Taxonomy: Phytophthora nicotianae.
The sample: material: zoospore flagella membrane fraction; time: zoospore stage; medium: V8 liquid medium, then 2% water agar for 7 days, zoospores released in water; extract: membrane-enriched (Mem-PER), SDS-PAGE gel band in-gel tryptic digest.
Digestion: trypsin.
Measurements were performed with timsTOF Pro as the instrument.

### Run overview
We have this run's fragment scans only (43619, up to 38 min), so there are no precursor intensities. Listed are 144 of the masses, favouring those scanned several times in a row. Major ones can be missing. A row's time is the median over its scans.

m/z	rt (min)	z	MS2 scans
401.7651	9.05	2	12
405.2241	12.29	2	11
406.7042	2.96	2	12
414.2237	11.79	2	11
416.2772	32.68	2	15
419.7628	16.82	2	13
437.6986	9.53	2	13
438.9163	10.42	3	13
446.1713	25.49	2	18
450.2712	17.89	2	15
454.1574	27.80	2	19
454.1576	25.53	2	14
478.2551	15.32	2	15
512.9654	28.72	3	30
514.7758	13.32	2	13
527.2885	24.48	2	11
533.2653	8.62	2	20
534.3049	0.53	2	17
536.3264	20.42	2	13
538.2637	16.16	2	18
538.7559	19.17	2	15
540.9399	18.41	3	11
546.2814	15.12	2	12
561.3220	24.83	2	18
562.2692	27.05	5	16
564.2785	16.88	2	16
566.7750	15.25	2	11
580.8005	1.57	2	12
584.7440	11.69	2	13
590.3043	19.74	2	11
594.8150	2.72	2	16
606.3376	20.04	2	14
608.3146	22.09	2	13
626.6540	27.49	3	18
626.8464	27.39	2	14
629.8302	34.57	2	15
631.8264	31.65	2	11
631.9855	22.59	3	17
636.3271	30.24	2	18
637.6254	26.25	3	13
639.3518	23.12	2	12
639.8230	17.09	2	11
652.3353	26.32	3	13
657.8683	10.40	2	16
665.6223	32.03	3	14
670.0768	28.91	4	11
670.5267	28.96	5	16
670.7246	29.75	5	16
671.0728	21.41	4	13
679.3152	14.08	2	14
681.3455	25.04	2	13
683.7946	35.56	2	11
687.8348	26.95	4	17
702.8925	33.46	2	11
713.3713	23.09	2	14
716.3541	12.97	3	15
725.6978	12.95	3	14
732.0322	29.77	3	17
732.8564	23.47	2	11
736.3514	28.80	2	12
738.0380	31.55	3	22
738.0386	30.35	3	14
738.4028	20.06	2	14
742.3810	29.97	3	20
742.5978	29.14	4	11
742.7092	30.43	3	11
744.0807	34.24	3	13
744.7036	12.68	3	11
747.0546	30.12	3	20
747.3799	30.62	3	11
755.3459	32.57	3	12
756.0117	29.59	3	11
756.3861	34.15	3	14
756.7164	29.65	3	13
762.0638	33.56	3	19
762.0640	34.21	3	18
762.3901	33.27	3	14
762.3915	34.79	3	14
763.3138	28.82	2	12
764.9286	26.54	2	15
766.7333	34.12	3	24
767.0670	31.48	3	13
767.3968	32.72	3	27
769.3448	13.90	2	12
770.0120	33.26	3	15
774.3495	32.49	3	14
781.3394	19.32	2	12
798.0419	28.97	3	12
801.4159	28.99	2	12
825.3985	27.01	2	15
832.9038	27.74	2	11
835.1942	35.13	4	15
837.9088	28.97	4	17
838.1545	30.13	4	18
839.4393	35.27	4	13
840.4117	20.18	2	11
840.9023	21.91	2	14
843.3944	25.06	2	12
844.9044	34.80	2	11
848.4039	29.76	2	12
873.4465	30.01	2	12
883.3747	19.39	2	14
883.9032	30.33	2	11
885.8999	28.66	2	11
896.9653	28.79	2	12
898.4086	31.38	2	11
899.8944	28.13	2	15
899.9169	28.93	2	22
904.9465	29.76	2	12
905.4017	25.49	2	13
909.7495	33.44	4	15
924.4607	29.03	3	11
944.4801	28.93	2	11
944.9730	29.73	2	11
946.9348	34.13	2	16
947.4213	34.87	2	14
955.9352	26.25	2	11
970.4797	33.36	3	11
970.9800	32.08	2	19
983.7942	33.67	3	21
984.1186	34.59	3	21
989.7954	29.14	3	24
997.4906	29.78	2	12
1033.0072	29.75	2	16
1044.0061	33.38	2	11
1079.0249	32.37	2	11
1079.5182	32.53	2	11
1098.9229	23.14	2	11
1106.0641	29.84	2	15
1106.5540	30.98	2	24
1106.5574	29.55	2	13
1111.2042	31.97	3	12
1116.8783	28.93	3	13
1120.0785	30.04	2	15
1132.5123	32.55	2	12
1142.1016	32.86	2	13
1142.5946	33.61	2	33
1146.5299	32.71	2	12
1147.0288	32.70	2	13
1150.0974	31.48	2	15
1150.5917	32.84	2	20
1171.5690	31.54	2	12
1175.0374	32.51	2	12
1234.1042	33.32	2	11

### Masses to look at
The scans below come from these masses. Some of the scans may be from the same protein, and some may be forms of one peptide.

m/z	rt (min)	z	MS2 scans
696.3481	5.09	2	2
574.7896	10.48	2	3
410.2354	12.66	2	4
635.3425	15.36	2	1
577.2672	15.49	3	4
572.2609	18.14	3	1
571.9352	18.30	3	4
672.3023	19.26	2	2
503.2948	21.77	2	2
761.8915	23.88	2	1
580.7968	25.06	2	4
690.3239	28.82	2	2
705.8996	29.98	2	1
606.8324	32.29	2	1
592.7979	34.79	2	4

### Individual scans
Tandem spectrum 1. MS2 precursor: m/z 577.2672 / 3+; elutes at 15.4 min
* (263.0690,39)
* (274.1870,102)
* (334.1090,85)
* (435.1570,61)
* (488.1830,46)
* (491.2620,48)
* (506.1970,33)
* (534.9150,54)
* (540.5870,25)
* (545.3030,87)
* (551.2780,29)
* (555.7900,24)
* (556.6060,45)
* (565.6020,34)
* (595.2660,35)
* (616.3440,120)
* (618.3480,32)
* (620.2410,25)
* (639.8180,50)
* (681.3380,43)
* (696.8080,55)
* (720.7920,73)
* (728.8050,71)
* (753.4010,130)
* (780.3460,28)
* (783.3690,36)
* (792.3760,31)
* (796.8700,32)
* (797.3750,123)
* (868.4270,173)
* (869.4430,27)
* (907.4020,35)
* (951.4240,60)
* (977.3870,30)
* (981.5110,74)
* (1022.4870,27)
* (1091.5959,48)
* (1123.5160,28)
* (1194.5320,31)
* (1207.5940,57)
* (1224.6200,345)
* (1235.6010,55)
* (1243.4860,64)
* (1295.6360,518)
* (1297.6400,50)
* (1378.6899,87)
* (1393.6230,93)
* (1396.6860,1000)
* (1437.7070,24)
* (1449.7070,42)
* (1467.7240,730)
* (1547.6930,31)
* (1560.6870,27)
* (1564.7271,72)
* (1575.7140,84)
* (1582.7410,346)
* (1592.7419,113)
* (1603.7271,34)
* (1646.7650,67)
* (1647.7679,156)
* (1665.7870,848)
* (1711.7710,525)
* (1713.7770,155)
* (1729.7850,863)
Assignments: 263.0690 (b2), 274.1870 (y2), 334.1090 (b3), 435.1570 (b4), 488.1830 (b5-H2O), 491.2620 (y9^2), 506.1970 (b5), 545.3030 (y5), 555.7900 (y10^2), 616.3440 (y6), 620.2410 (b6), 639.8180 (y12-NH3^2), 728.8050 (b14^2), 753.4010 (y7), 783.3690 (y15-NH3^2), 868.4270 (y8), 977.3870 (b9), 981.5110 (y9), 1207.5940 (y11-NH3), 1224.6200 (y11), 1295.6360 (y12), 1378.6899 (y13-H2O), 1396.6860 (y13), 1449.7070 (y14-H2O), 1467.7240 (y14), 1564.7271 (y15-H2O), 1582.7410 (y15), 1729.7850 (precursor)
Matches:
1. M[Oxidation]DATANEIDHAGVDVR (99%)

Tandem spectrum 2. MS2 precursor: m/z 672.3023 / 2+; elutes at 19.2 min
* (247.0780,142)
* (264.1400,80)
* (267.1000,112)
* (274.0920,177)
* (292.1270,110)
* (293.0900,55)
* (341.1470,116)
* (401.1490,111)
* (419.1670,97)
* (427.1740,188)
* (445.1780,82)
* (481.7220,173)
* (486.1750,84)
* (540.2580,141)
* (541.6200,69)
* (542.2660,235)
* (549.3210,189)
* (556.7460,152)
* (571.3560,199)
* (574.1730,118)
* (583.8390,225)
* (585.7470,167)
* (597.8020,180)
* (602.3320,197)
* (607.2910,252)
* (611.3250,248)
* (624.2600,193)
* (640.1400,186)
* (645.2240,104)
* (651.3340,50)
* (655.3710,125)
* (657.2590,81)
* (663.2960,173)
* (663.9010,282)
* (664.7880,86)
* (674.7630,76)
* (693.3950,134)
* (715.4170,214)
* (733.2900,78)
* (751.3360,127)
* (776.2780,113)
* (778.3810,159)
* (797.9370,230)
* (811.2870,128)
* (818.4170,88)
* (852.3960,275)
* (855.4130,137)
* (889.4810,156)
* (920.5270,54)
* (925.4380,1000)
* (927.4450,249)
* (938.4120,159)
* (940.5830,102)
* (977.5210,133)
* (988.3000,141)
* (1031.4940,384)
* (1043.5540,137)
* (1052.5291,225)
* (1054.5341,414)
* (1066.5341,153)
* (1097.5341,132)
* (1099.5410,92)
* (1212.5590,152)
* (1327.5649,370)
Assignments: 247.0780 (b2), 401.1490 (b4-H2O), 419.1670 (b4), 540.2580 (y11-H2O^2), 611.3250 (y6), 663.2960 (precursor-H2O^2), 733.2900 (b7), 925.4380 (y9), 1097.5341 (y11), 1212.5590 (y12)
Matches:
1. MDATANEIDHAGV (60%)
2. another sequence or form (40%)

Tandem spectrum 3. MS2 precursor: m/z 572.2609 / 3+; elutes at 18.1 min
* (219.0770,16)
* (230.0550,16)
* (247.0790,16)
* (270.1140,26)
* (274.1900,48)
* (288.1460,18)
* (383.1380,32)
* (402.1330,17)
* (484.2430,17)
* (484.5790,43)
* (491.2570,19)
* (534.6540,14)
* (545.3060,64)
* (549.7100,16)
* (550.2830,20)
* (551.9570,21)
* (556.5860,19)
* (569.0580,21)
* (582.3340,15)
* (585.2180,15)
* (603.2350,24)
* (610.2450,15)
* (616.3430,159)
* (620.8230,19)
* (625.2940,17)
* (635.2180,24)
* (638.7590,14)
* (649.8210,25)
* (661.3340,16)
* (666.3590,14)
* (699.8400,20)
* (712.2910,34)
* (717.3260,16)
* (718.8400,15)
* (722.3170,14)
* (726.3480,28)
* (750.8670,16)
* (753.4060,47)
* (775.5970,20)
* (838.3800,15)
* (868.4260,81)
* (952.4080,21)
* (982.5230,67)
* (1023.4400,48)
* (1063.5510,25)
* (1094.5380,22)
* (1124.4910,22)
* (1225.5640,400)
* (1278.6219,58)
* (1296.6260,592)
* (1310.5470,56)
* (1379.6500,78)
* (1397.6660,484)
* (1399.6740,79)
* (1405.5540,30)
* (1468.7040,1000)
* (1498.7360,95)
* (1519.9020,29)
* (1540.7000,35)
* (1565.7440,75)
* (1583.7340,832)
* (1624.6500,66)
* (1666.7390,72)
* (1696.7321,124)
Compared with scan 1, this peptide measures about 15.02 Da lighter. Recurring here: that scan's y2, y5, y6, y7, y8 and y9^2.
Assignments: 219.0770 (a2), 247.0790 (b2), 274.1900 (y2), 491.2570 (y9^2), 545.3060 (y5), 616.3430 (y6), 712.2910 (b14-H2O^2), 726.3480 (y14-NH3^2), 753.4060 (y7), 868.4260 (y8), 1225.5640 (y11), 1278.6219 (y12-H2O), 1296.6260 (y12), 1379.6500 (y13-H2O), 1397.6660 (y13), 1468.7040 (y14), 1565.7440 (y15-H2O), 1583.7340 (y15)
Matches:
1. MDATAN[Deamidated]EIDHAGVDVR (95%)

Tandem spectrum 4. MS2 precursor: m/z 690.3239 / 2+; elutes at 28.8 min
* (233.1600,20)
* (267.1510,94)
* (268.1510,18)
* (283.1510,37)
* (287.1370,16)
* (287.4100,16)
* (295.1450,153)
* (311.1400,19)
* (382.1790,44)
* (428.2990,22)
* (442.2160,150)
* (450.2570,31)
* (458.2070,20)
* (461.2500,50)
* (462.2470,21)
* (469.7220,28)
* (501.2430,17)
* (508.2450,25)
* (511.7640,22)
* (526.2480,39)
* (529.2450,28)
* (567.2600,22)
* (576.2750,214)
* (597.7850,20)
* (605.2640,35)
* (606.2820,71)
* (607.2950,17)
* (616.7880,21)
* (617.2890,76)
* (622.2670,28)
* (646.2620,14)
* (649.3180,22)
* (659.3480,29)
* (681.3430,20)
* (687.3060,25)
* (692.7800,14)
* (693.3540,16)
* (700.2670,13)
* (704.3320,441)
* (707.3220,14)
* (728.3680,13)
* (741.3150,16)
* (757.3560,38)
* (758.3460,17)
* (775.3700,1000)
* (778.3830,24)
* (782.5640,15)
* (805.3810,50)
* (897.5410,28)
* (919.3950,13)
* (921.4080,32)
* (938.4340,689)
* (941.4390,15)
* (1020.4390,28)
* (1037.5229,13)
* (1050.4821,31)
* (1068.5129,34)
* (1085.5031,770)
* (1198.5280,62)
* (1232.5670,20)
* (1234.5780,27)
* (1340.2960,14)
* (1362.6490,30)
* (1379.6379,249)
Assignments: 267.1510 (a2), 287.1370 (TQG internal), 295.1450 (b2), 311.1400 (FY internal), 382.1790 (FYA internal), 442.2160 (b3), 458.2070 (FFY internal), 461.2500 (y4), 469.7220 (y8^2), 529.2450 (FFYA internal), 576.2750 (y5), 616.7880 (y10^2), 687.3060 (y6-NH3), 704.3320 (y6), 757.3560 (y7-H2O), 758.3460 (y7-NH3), 775.3700 (y7), 919.3950 (b7), 921.4080 (y8-NH3), 938.4340 (y8), 1020.4390 (b8), 1085.5031 (y9), 1232.5670 (y10), 1379.6379 (precursor)
Matches:
1. FFFYAQDTQGR (99%)

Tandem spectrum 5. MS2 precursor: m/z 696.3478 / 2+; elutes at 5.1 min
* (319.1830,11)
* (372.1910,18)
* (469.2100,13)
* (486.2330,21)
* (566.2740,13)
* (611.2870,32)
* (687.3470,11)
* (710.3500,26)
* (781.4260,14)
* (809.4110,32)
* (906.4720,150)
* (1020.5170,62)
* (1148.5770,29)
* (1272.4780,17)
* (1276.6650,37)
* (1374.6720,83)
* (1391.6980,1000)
Assignments: 372.1910 (b3), 469.2100 (b4-NH3), 486.2330 (b4), 566.2740 (y10-NH3^2), 611.2870 (y5), 687.3470 (precursor-H2O^2), 710.3500 (y6), 781.4260 (b7), 809.4110 (y7), 906.4720 (y8), 1020.5170 (y9), 1148.5770 (y10), 1276.6650 (y11), 1391.6980 (precursor)
Matches:
1. DKQNPVVYEGSR (99%)

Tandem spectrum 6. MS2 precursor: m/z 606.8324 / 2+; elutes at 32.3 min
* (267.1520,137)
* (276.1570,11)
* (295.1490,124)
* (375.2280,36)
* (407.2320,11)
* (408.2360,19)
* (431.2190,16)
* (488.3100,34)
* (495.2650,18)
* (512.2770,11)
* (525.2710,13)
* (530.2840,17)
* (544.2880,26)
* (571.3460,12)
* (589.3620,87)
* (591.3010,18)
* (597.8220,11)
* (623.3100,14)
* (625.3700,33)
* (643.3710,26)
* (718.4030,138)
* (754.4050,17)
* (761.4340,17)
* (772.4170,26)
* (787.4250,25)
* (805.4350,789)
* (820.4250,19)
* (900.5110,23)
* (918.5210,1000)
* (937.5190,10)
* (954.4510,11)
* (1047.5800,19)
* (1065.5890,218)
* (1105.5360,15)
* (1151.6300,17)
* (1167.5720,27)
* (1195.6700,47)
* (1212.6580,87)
Assignments: 267.1520 (a2), 276.1570 (y2), 295.1490 (b2), 375.2280 (y3), 408.2360 (b3), 431.2190 (LSET internal), 488.3100 (y4), 495.2650 (b4), 571.3460 (y5-H2O), 589.3620 (y5), 597.8220 (precursor-H2O^2), 718.4030 (y6), 787.4250 (y7-H2O), 805.4350 (y7), 820.4250 (b7-H2O), 900.5110 (y8-H2O), 918.5210 (y8), 937.5190 (b8), 1047.5800 (y9-H2O), 1065.5890 (y9), 1212.6580 (precursor)
Matches:
1. FFLSETLVEK (99%)

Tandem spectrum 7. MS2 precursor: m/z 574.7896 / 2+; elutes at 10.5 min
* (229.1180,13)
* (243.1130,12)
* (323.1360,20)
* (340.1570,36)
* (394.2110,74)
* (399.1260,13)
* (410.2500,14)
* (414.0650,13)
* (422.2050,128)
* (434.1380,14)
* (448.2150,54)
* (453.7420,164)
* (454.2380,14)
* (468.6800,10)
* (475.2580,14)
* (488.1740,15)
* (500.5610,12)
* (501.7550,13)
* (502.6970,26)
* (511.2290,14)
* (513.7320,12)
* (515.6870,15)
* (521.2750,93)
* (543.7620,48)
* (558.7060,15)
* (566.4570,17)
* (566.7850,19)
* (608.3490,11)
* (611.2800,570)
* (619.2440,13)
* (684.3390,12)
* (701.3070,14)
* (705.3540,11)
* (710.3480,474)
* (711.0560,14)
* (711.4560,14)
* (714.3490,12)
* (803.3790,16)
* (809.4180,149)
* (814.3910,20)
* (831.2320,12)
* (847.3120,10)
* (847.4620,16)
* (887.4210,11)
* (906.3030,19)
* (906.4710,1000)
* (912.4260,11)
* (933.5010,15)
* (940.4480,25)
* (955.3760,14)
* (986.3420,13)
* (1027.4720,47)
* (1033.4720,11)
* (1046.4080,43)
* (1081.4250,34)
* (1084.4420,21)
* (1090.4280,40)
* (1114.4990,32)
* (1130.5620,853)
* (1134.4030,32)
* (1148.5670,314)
Compared with scan 5, the neutral mass is about 243.12 Da lighter. The peaks in common include that scan's y5, y6, y7 and y8. Moved by the same mass: scan 5's b4 to 243.1130 (b2 here).
Assignments: 243.1130 (b2), 323.1360 (b3-NH3), 340.1570 (b3), 422.2050 (b4-NH3), 448.2150 (y4), 453.7420 (y8^2), 501.7550 (y9-H2O^2), 521.2750 (b5-NH3), 611.2800 (y5), 684.3390 (b6-NH3), 710.3480 (y6), 809.4180 (y7), 887.4210 (b8), 906.4710 (y8), 1148.5670 (precursor)
Matches:
1. QNPVVYEGSR (99%)

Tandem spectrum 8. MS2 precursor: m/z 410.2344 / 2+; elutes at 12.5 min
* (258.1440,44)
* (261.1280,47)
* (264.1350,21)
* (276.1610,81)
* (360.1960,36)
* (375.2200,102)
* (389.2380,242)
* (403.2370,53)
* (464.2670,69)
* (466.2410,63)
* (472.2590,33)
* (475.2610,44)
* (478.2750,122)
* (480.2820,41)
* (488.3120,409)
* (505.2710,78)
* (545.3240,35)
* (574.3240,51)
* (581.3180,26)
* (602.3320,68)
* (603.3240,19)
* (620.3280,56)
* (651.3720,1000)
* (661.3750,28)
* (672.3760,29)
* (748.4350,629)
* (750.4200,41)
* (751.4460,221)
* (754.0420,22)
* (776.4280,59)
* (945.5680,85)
Assignments: 258.1440 (y2-H2O), 389.2380 (y3), 488.3120 (y4), 651.3720 (y5), 748.4350 (y6)
Matches:
1. APYVLEK (98%)

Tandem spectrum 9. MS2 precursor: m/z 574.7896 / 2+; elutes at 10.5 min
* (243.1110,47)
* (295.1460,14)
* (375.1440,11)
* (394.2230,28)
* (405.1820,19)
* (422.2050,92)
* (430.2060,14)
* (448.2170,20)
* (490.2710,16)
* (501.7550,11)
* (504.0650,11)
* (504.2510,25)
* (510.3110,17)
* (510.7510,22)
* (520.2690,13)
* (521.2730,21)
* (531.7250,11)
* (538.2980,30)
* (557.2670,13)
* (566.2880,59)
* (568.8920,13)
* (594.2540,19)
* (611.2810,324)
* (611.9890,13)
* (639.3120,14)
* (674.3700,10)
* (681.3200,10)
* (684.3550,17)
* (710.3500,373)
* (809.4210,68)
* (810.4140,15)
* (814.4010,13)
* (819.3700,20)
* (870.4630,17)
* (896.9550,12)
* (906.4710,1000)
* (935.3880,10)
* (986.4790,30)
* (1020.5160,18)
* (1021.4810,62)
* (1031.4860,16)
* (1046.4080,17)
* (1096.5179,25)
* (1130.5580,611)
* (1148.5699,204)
The same precursor as scan 7 and at about the same time. Shared peaks include that scan's b2, y4, y5, y6, y7 and y8.
Assignments: 243.1110 (b2), 422.2050 (b4-NH3), 430.2060 (y4-H2O), 448.2170 (y4), 501.7550 (y9-H2O^2), 521.2730 (b5-NH3), 538.2980 (b5), 594.2540 (y5-NH3), 611.2810 (y5), 710.3500 (y6), 809.4210 (y7), 906.4710 (y8), 1020.5160 (y9), 1148.5699 (precursor)
Matches:
1. QNPVVYEGSR (99%)

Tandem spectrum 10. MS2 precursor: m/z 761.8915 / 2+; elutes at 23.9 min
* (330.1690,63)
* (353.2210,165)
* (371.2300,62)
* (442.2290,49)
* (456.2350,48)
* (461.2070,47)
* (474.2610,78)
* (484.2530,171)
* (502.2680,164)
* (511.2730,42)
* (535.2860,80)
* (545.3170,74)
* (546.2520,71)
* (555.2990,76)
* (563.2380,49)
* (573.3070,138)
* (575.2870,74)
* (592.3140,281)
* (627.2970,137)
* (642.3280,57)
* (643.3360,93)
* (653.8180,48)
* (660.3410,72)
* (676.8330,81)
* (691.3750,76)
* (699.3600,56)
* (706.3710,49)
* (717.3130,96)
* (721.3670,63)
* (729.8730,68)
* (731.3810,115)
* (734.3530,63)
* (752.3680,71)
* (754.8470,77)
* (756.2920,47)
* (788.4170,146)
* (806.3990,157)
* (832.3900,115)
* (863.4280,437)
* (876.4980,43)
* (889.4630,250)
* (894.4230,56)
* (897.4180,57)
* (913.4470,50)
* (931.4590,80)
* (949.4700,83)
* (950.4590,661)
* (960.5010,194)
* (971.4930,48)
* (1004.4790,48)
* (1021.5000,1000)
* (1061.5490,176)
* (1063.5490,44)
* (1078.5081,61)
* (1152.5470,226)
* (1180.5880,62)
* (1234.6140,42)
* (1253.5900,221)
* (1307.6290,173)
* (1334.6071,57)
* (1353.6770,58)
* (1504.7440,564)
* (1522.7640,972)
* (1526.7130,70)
Assignments: 353.2210 (b4-H2O), 371.2300 (b4), 484.2530 (b5-H2O), 502.2680 (b5), 535.2860 (y4), 545.3170 (a6), 555.2990 (b6-H2O), 573.3070 (b6), 575.2870 (y5-NH3), 592.3140 (y5), 627.2970 (y12^2), 642.3280 (b7-H2O), 660.3410 (b7), 676.8330 (y13^2), 691.3750 (y6), 699.3600 (b8-H2O), 806.3990 (y7), 832.3900 (b9), 863.4280 (y8), 913.4470 (b10-H2O), 931.4590 (b10), 950.4590 (y9), 1004.4790 (y10-NH3), 1021.5000 (y10), 1152.5470 (y11), 1253.5900 (y12), 1522.7640 (precursor)
Matches:
1. GIVTMASGDVGPQYK (90%)

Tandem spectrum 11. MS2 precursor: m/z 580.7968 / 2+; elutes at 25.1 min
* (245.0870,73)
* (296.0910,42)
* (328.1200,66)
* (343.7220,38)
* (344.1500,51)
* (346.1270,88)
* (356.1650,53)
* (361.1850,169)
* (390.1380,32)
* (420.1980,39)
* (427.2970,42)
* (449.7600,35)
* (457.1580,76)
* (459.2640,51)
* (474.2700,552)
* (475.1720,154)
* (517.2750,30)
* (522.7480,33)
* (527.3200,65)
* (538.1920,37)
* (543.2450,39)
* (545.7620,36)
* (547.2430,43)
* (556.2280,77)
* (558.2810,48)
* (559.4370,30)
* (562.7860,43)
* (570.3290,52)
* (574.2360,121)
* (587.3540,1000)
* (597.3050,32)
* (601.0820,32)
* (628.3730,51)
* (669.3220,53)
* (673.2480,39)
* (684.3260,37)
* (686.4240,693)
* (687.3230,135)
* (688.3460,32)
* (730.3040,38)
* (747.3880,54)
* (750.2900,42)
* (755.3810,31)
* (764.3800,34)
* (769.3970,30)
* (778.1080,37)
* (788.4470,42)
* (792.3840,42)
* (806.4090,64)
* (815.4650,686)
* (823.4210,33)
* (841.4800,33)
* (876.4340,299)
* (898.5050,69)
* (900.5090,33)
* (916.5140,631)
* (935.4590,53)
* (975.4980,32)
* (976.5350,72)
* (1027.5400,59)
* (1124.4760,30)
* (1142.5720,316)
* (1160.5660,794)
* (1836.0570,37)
Assignments: 346.1270 (b3), 361.1850 (y3), 449.7600 (y8-H2O^2), 457.1580 (b4-H2O), 474.2700 (y4), 475.1720 (b4), 556.2280 (b5-H2O), 570.3290 (y5-NH3), 574.2360 (b5), 587.3540 (y5), 686.4240 (y6), 687.3230 (b6), 815.4650 (y7), 898.5050 (y8-H2O), 916.5140 (y8), 1027.5400 (y9-H2O)
Matches:
1. DETEVLLADR (99%)

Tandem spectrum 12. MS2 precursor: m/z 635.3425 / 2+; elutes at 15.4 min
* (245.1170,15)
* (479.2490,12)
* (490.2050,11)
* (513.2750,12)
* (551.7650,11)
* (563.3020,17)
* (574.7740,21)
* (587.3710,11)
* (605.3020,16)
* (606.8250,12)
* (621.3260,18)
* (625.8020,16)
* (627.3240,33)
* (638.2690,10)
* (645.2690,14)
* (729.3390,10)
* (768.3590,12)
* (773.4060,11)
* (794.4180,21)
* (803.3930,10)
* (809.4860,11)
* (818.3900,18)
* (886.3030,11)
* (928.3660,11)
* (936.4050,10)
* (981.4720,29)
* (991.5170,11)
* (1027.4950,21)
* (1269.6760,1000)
Assignments: 563.3020 (y5), 773.4060 (y7-NH3), 794.4180 (b7), 1269.6760 (precursor)
Matches:
1. RPPEVQSMLGR (60%)
2. another sequence or form (40%)

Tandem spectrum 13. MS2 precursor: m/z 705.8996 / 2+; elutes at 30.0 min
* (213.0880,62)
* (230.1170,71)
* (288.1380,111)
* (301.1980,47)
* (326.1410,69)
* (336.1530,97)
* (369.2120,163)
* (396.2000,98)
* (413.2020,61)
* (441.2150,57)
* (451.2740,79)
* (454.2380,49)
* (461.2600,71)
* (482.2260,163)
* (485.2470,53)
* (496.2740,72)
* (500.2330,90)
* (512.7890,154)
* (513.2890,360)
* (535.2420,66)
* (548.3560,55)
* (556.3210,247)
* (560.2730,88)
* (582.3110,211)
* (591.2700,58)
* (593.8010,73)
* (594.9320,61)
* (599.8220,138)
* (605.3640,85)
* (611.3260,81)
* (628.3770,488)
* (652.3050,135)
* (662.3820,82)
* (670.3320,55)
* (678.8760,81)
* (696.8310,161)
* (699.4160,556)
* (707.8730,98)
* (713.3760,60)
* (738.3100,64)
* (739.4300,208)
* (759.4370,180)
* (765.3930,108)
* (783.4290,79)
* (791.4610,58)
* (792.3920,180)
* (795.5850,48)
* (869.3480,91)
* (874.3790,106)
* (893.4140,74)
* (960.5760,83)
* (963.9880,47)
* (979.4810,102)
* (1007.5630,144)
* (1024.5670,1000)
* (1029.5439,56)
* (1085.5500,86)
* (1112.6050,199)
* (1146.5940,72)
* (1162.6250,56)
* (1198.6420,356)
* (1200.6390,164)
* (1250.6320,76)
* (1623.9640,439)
Assignments: 369.2120 (b4-H2O), 413.2020 (SPDL internal), 512.7890 (y10^2), 599.8220 (y12^2), 628.3770 (y6), 699.4160 (y7), 783.4290 (b8), 1007.5630 (y10-NH3), 1024.5670 (y10), 1198.6420 (y12)
Matches:
1. VLSSPDLAPGDLVK (90%)

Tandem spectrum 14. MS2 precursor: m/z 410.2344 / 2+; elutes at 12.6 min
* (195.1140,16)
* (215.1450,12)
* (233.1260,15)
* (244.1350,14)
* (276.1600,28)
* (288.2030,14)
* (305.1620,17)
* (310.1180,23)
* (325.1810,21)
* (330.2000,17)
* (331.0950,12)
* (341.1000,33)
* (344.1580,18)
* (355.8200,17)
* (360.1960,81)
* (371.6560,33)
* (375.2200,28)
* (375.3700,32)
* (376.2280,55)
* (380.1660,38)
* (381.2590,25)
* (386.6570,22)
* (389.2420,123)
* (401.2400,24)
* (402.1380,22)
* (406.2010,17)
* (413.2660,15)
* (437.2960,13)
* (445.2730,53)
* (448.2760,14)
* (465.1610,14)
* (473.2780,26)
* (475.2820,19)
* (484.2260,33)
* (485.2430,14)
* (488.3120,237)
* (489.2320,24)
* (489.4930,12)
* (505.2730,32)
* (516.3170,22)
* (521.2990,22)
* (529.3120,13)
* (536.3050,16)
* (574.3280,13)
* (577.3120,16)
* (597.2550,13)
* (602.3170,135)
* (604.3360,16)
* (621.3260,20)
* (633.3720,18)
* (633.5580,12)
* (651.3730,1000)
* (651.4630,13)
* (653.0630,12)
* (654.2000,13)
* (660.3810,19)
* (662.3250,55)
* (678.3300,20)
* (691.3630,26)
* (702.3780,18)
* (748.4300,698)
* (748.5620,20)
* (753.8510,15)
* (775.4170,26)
Same precursor as scan 8 and at about the same time. Shared peaks include scan 8's y3, y4, y5 and y6.
Assignments: 276.1600 (y2), 360.1960 (PYV internal), 376.2280 (YVL internal), 389.2420 (y3), 473.2780 (PYVL internal), 488.3120 (y4), 505.2730 (YVLE internal), 633.3720 (y5-H2O), 651.3730 (y5), 748.4300 (y6)
Matches:
1. APYVLEK (98%)

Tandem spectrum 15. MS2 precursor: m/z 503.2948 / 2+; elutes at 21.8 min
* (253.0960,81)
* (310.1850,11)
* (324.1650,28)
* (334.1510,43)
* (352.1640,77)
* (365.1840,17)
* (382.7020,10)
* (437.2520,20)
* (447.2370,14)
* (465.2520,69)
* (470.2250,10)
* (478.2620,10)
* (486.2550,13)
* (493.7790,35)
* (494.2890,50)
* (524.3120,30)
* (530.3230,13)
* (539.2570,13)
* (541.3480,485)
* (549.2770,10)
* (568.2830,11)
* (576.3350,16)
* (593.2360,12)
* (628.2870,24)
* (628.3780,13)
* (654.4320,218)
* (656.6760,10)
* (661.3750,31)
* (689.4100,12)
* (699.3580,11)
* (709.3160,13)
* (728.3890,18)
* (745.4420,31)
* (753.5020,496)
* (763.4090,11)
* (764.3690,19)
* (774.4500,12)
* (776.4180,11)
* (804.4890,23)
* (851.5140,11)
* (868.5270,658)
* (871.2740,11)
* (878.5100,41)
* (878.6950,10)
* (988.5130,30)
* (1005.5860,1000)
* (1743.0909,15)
Assignments: 253.0960 (b2), 324.1650 (a3), 334.1510 (b3-H2O), 352.1640 (b3), 437.2520 (a4), 447.2370 (b4-H2O), 465.2520 (b4), 494.2890 (precursor-H2O^2), 524.3120 (y5-NH3), 541.3480 (y5), 654.4320 (y6), 661.3750 (b6), 753.5020 (y7), 774.4500 (b7), 851.5140 (y8-NH3), 868.5270 (y8), 1005.5860 (precursor)
Matches:
1. HDVLPVLGR (99%)

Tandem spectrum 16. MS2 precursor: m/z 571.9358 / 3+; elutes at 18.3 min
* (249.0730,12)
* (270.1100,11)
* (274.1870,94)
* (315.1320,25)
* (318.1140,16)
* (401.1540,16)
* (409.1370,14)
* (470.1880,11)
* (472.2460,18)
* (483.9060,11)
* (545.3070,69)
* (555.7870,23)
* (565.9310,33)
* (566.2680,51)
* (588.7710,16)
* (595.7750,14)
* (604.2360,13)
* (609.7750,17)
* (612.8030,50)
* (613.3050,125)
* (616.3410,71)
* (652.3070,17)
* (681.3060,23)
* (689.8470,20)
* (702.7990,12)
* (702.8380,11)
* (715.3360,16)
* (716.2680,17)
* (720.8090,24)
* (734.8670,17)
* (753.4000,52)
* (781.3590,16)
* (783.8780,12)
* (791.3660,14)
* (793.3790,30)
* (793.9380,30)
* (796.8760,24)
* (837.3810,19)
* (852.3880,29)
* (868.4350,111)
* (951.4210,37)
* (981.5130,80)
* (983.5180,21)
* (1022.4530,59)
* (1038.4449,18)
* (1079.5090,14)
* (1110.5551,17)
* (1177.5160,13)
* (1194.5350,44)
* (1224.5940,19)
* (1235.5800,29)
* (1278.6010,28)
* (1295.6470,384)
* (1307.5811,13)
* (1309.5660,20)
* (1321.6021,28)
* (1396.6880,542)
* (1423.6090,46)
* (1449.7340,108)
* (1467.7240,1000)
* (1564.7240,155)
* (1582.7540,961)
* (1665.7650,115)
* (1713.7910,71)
Compared with scan 3, the neutral mass is about 0.98 Da lighter. The peaks in common include scan 3's y2, y5, y6, y7 and y8. Shifted by that mass: that scan's y11 to 1224.5940, y12 to 1295.6470, y13 to 1396.6880, y14 to 1467.7240, y15 to 1582.7540.
Assignments: 274.1870 (y2), 315.1320 (ANE internal), 318.1140 (b3), 401.1540 (b4-H2O), 545.3070 (y5), 555.7870 (y10^2), 565.9310 (precursor-H2O^3), 566.2680 (precursor-NH3^3), 604.2360 (b6), 612.8030 (y11^2), 616.3410 (y6), 689.8470 (y13-H2O^2), 716.2680 (b7-NH3), 720.8090 (b14^2), 753.4000 (y7), 868.4350 (y8), 981.5130 (y9), 1110.5551 (y10), 1224.5940 (y11), 1278.6010 (y12-NH3), 1295.6470 (y12), 1307.5811 (b13-H2O), 1396.6880 (y13), 1449.7340 (y14-H2O), 1467.7240 (y14), 1564.7240 (y15-H2O), 1582.7540 (y15), 1713.7910 (precursor)
Matches:
1. MDATANEIDHAGVDVR (99%)

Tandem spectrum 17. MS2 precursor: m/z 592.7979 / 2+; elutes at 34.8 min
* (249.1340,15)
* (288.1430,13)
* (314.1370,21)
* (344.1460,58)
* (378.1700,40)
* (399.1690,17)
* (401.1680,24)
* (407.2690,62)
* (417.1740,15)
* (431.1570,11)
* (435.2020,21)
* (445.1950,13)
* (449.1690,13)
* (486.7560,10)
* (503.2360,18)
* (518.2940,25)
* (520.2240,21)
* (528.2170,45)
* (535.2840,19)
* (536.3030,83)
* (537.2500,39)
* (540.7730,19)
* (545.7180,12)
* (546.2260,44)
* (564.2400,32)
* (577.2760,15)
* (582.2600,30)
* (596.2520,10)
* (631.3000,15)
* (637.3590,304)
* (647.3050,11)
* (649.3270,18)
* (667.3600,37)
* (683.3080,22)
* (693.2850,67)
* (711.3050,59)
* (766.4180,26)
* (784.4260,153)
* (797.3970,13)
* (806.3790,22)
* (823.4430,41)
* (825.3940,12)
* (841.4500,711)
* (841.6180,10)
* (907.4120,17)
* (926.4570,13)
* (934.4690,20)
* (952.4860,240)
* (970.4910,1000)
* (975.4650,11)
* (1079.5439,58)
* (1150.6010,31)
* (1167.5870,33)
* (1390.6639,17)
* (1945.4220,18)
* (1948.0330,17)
Assignments: 344.1460 (b3), 378.1700 (FTE internal), 401.1680 (b4), 407.2690 (y3), 518.2940 (y4-H2O), 535.2840 (y9^2), 637.3590 (y5), 766.4180 (y6-H2O), 784.4260 (y6), 823.4430 (y7-H2O), 841.4500 (y7), 952.4860 (y8-H2O), 970.4910 (y8)
Matches:
1. DVEGFTEFLK (99%)

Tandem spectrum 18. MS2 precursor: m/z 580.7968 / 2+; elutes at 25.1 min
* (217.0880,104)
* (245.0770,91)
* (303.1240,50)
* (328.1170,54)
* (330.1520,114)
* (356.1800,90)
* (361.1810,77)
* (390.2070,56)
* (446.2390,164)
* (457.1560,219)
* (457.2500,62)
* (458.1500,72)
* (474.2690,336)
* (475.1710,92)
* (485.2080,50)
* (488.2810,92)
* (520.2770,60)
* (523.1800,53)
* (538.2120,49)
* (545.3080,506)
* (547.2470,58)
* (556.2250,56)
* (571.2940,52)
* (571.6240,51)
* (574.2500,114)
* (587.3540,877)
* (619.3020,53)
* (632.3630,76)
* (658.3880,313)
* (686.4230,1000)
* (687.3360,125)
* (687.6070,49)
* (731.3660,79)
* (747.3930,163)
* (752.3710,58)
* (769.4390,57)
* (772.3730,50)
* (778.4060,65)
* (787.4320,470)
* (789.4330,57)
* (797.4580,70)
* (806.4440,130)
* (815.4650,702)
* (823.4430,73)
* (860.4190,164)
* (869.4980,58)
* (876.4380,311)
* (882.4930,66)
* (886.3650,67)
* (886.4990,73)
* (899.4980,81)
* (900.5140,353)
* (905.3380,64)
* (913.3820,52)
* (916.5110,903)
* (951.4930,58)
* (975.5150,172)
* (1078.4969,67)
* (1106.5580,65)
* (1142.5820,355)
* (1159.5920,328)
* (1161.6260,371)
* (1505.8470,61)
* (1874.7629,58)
Assignments: -
Matches: unknown

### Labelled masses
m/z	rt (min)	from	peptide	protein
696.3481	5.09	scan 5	DKQNPVVYEGSR	Protein disulfide-isomerase (W2HVF7)
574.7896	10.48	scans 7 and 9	QNPVVYEGSR	Protein disulfide-isomerase (W2HVF7)
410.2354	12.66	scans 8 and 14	APYVLEK	AP complex subunit beta (W2NHN8)
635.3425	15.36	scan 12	RPPEVQSMLGR (uncertain)	AP complex subunit beta (W2NHN8), if the peptide is right
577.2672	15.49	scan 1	M[Oxidation]DATANEIDHAGVDVR	Protein disulfide-isomerase (W2HVF7)
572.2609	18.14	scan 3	MDATAN[Deamidated]EIDHAGVDVR	Protein disulfide-isomerase (W2HVF7)
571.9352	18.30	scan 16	MDATANEIDHAGVDVR	Protein disulfide-isomerase (W2HVF7)
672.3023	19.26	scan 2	MDATANEIDHAGV (uncertain)	Protein disulfide-isomerase (W2HVF7), if the peptide is right
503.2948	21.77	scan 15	HDVLPVLGR	AP complex subunit beta (W2NHN8)
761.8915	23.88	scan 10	GIVTMASGDVGPQYK	AP complex subunit beta (W2NHN8)
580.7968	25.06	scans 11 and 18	DETEVLLADR	P-type ATPase (P-ATPase) Superfamily (A0A0W8E0Z9)
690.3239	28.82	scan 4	FFFYAQDTQGR	AP complex subunit beta (W2NHN8)
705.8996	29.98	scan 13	VLSSPDLAPGDLVK	P-type ATPase (P-ATPase) Superfamily (A0A0W8E0Z9)
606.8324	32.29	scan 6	FFLSETLVEK	AP complex subunit beta (W2NHN8)
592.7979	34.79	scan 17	DVEGFTEFLK	Protein disulfide-isomerase (W2HVF7)

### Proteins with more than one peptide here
- Scans 1, 3, 5, 7, 9, 16 and 17: 4 peptides of Protein disulfide-isomerase (L915_20410, W2HVF7). These scans cover residues 434-449 and 461-482 of its 521 residues. Scan 2 may belong here too.
- Scans 4, 6, 8, 10, 14 and 15: 5 peptides of AP complex subunit beta (L914_07843, W2NHN8). These scans cover residues 491-499, 527-533 and 772-807 of its 837 residues. Scan 12 may belong here too.
- Scans 11 and 13: 2 peptides of P-type ATPase (P-ATPase) Superfamily (AM587_10015456, A0A0W8E0Z9). These scans cover residues 341-350 and 526-539 of its 1372 residues.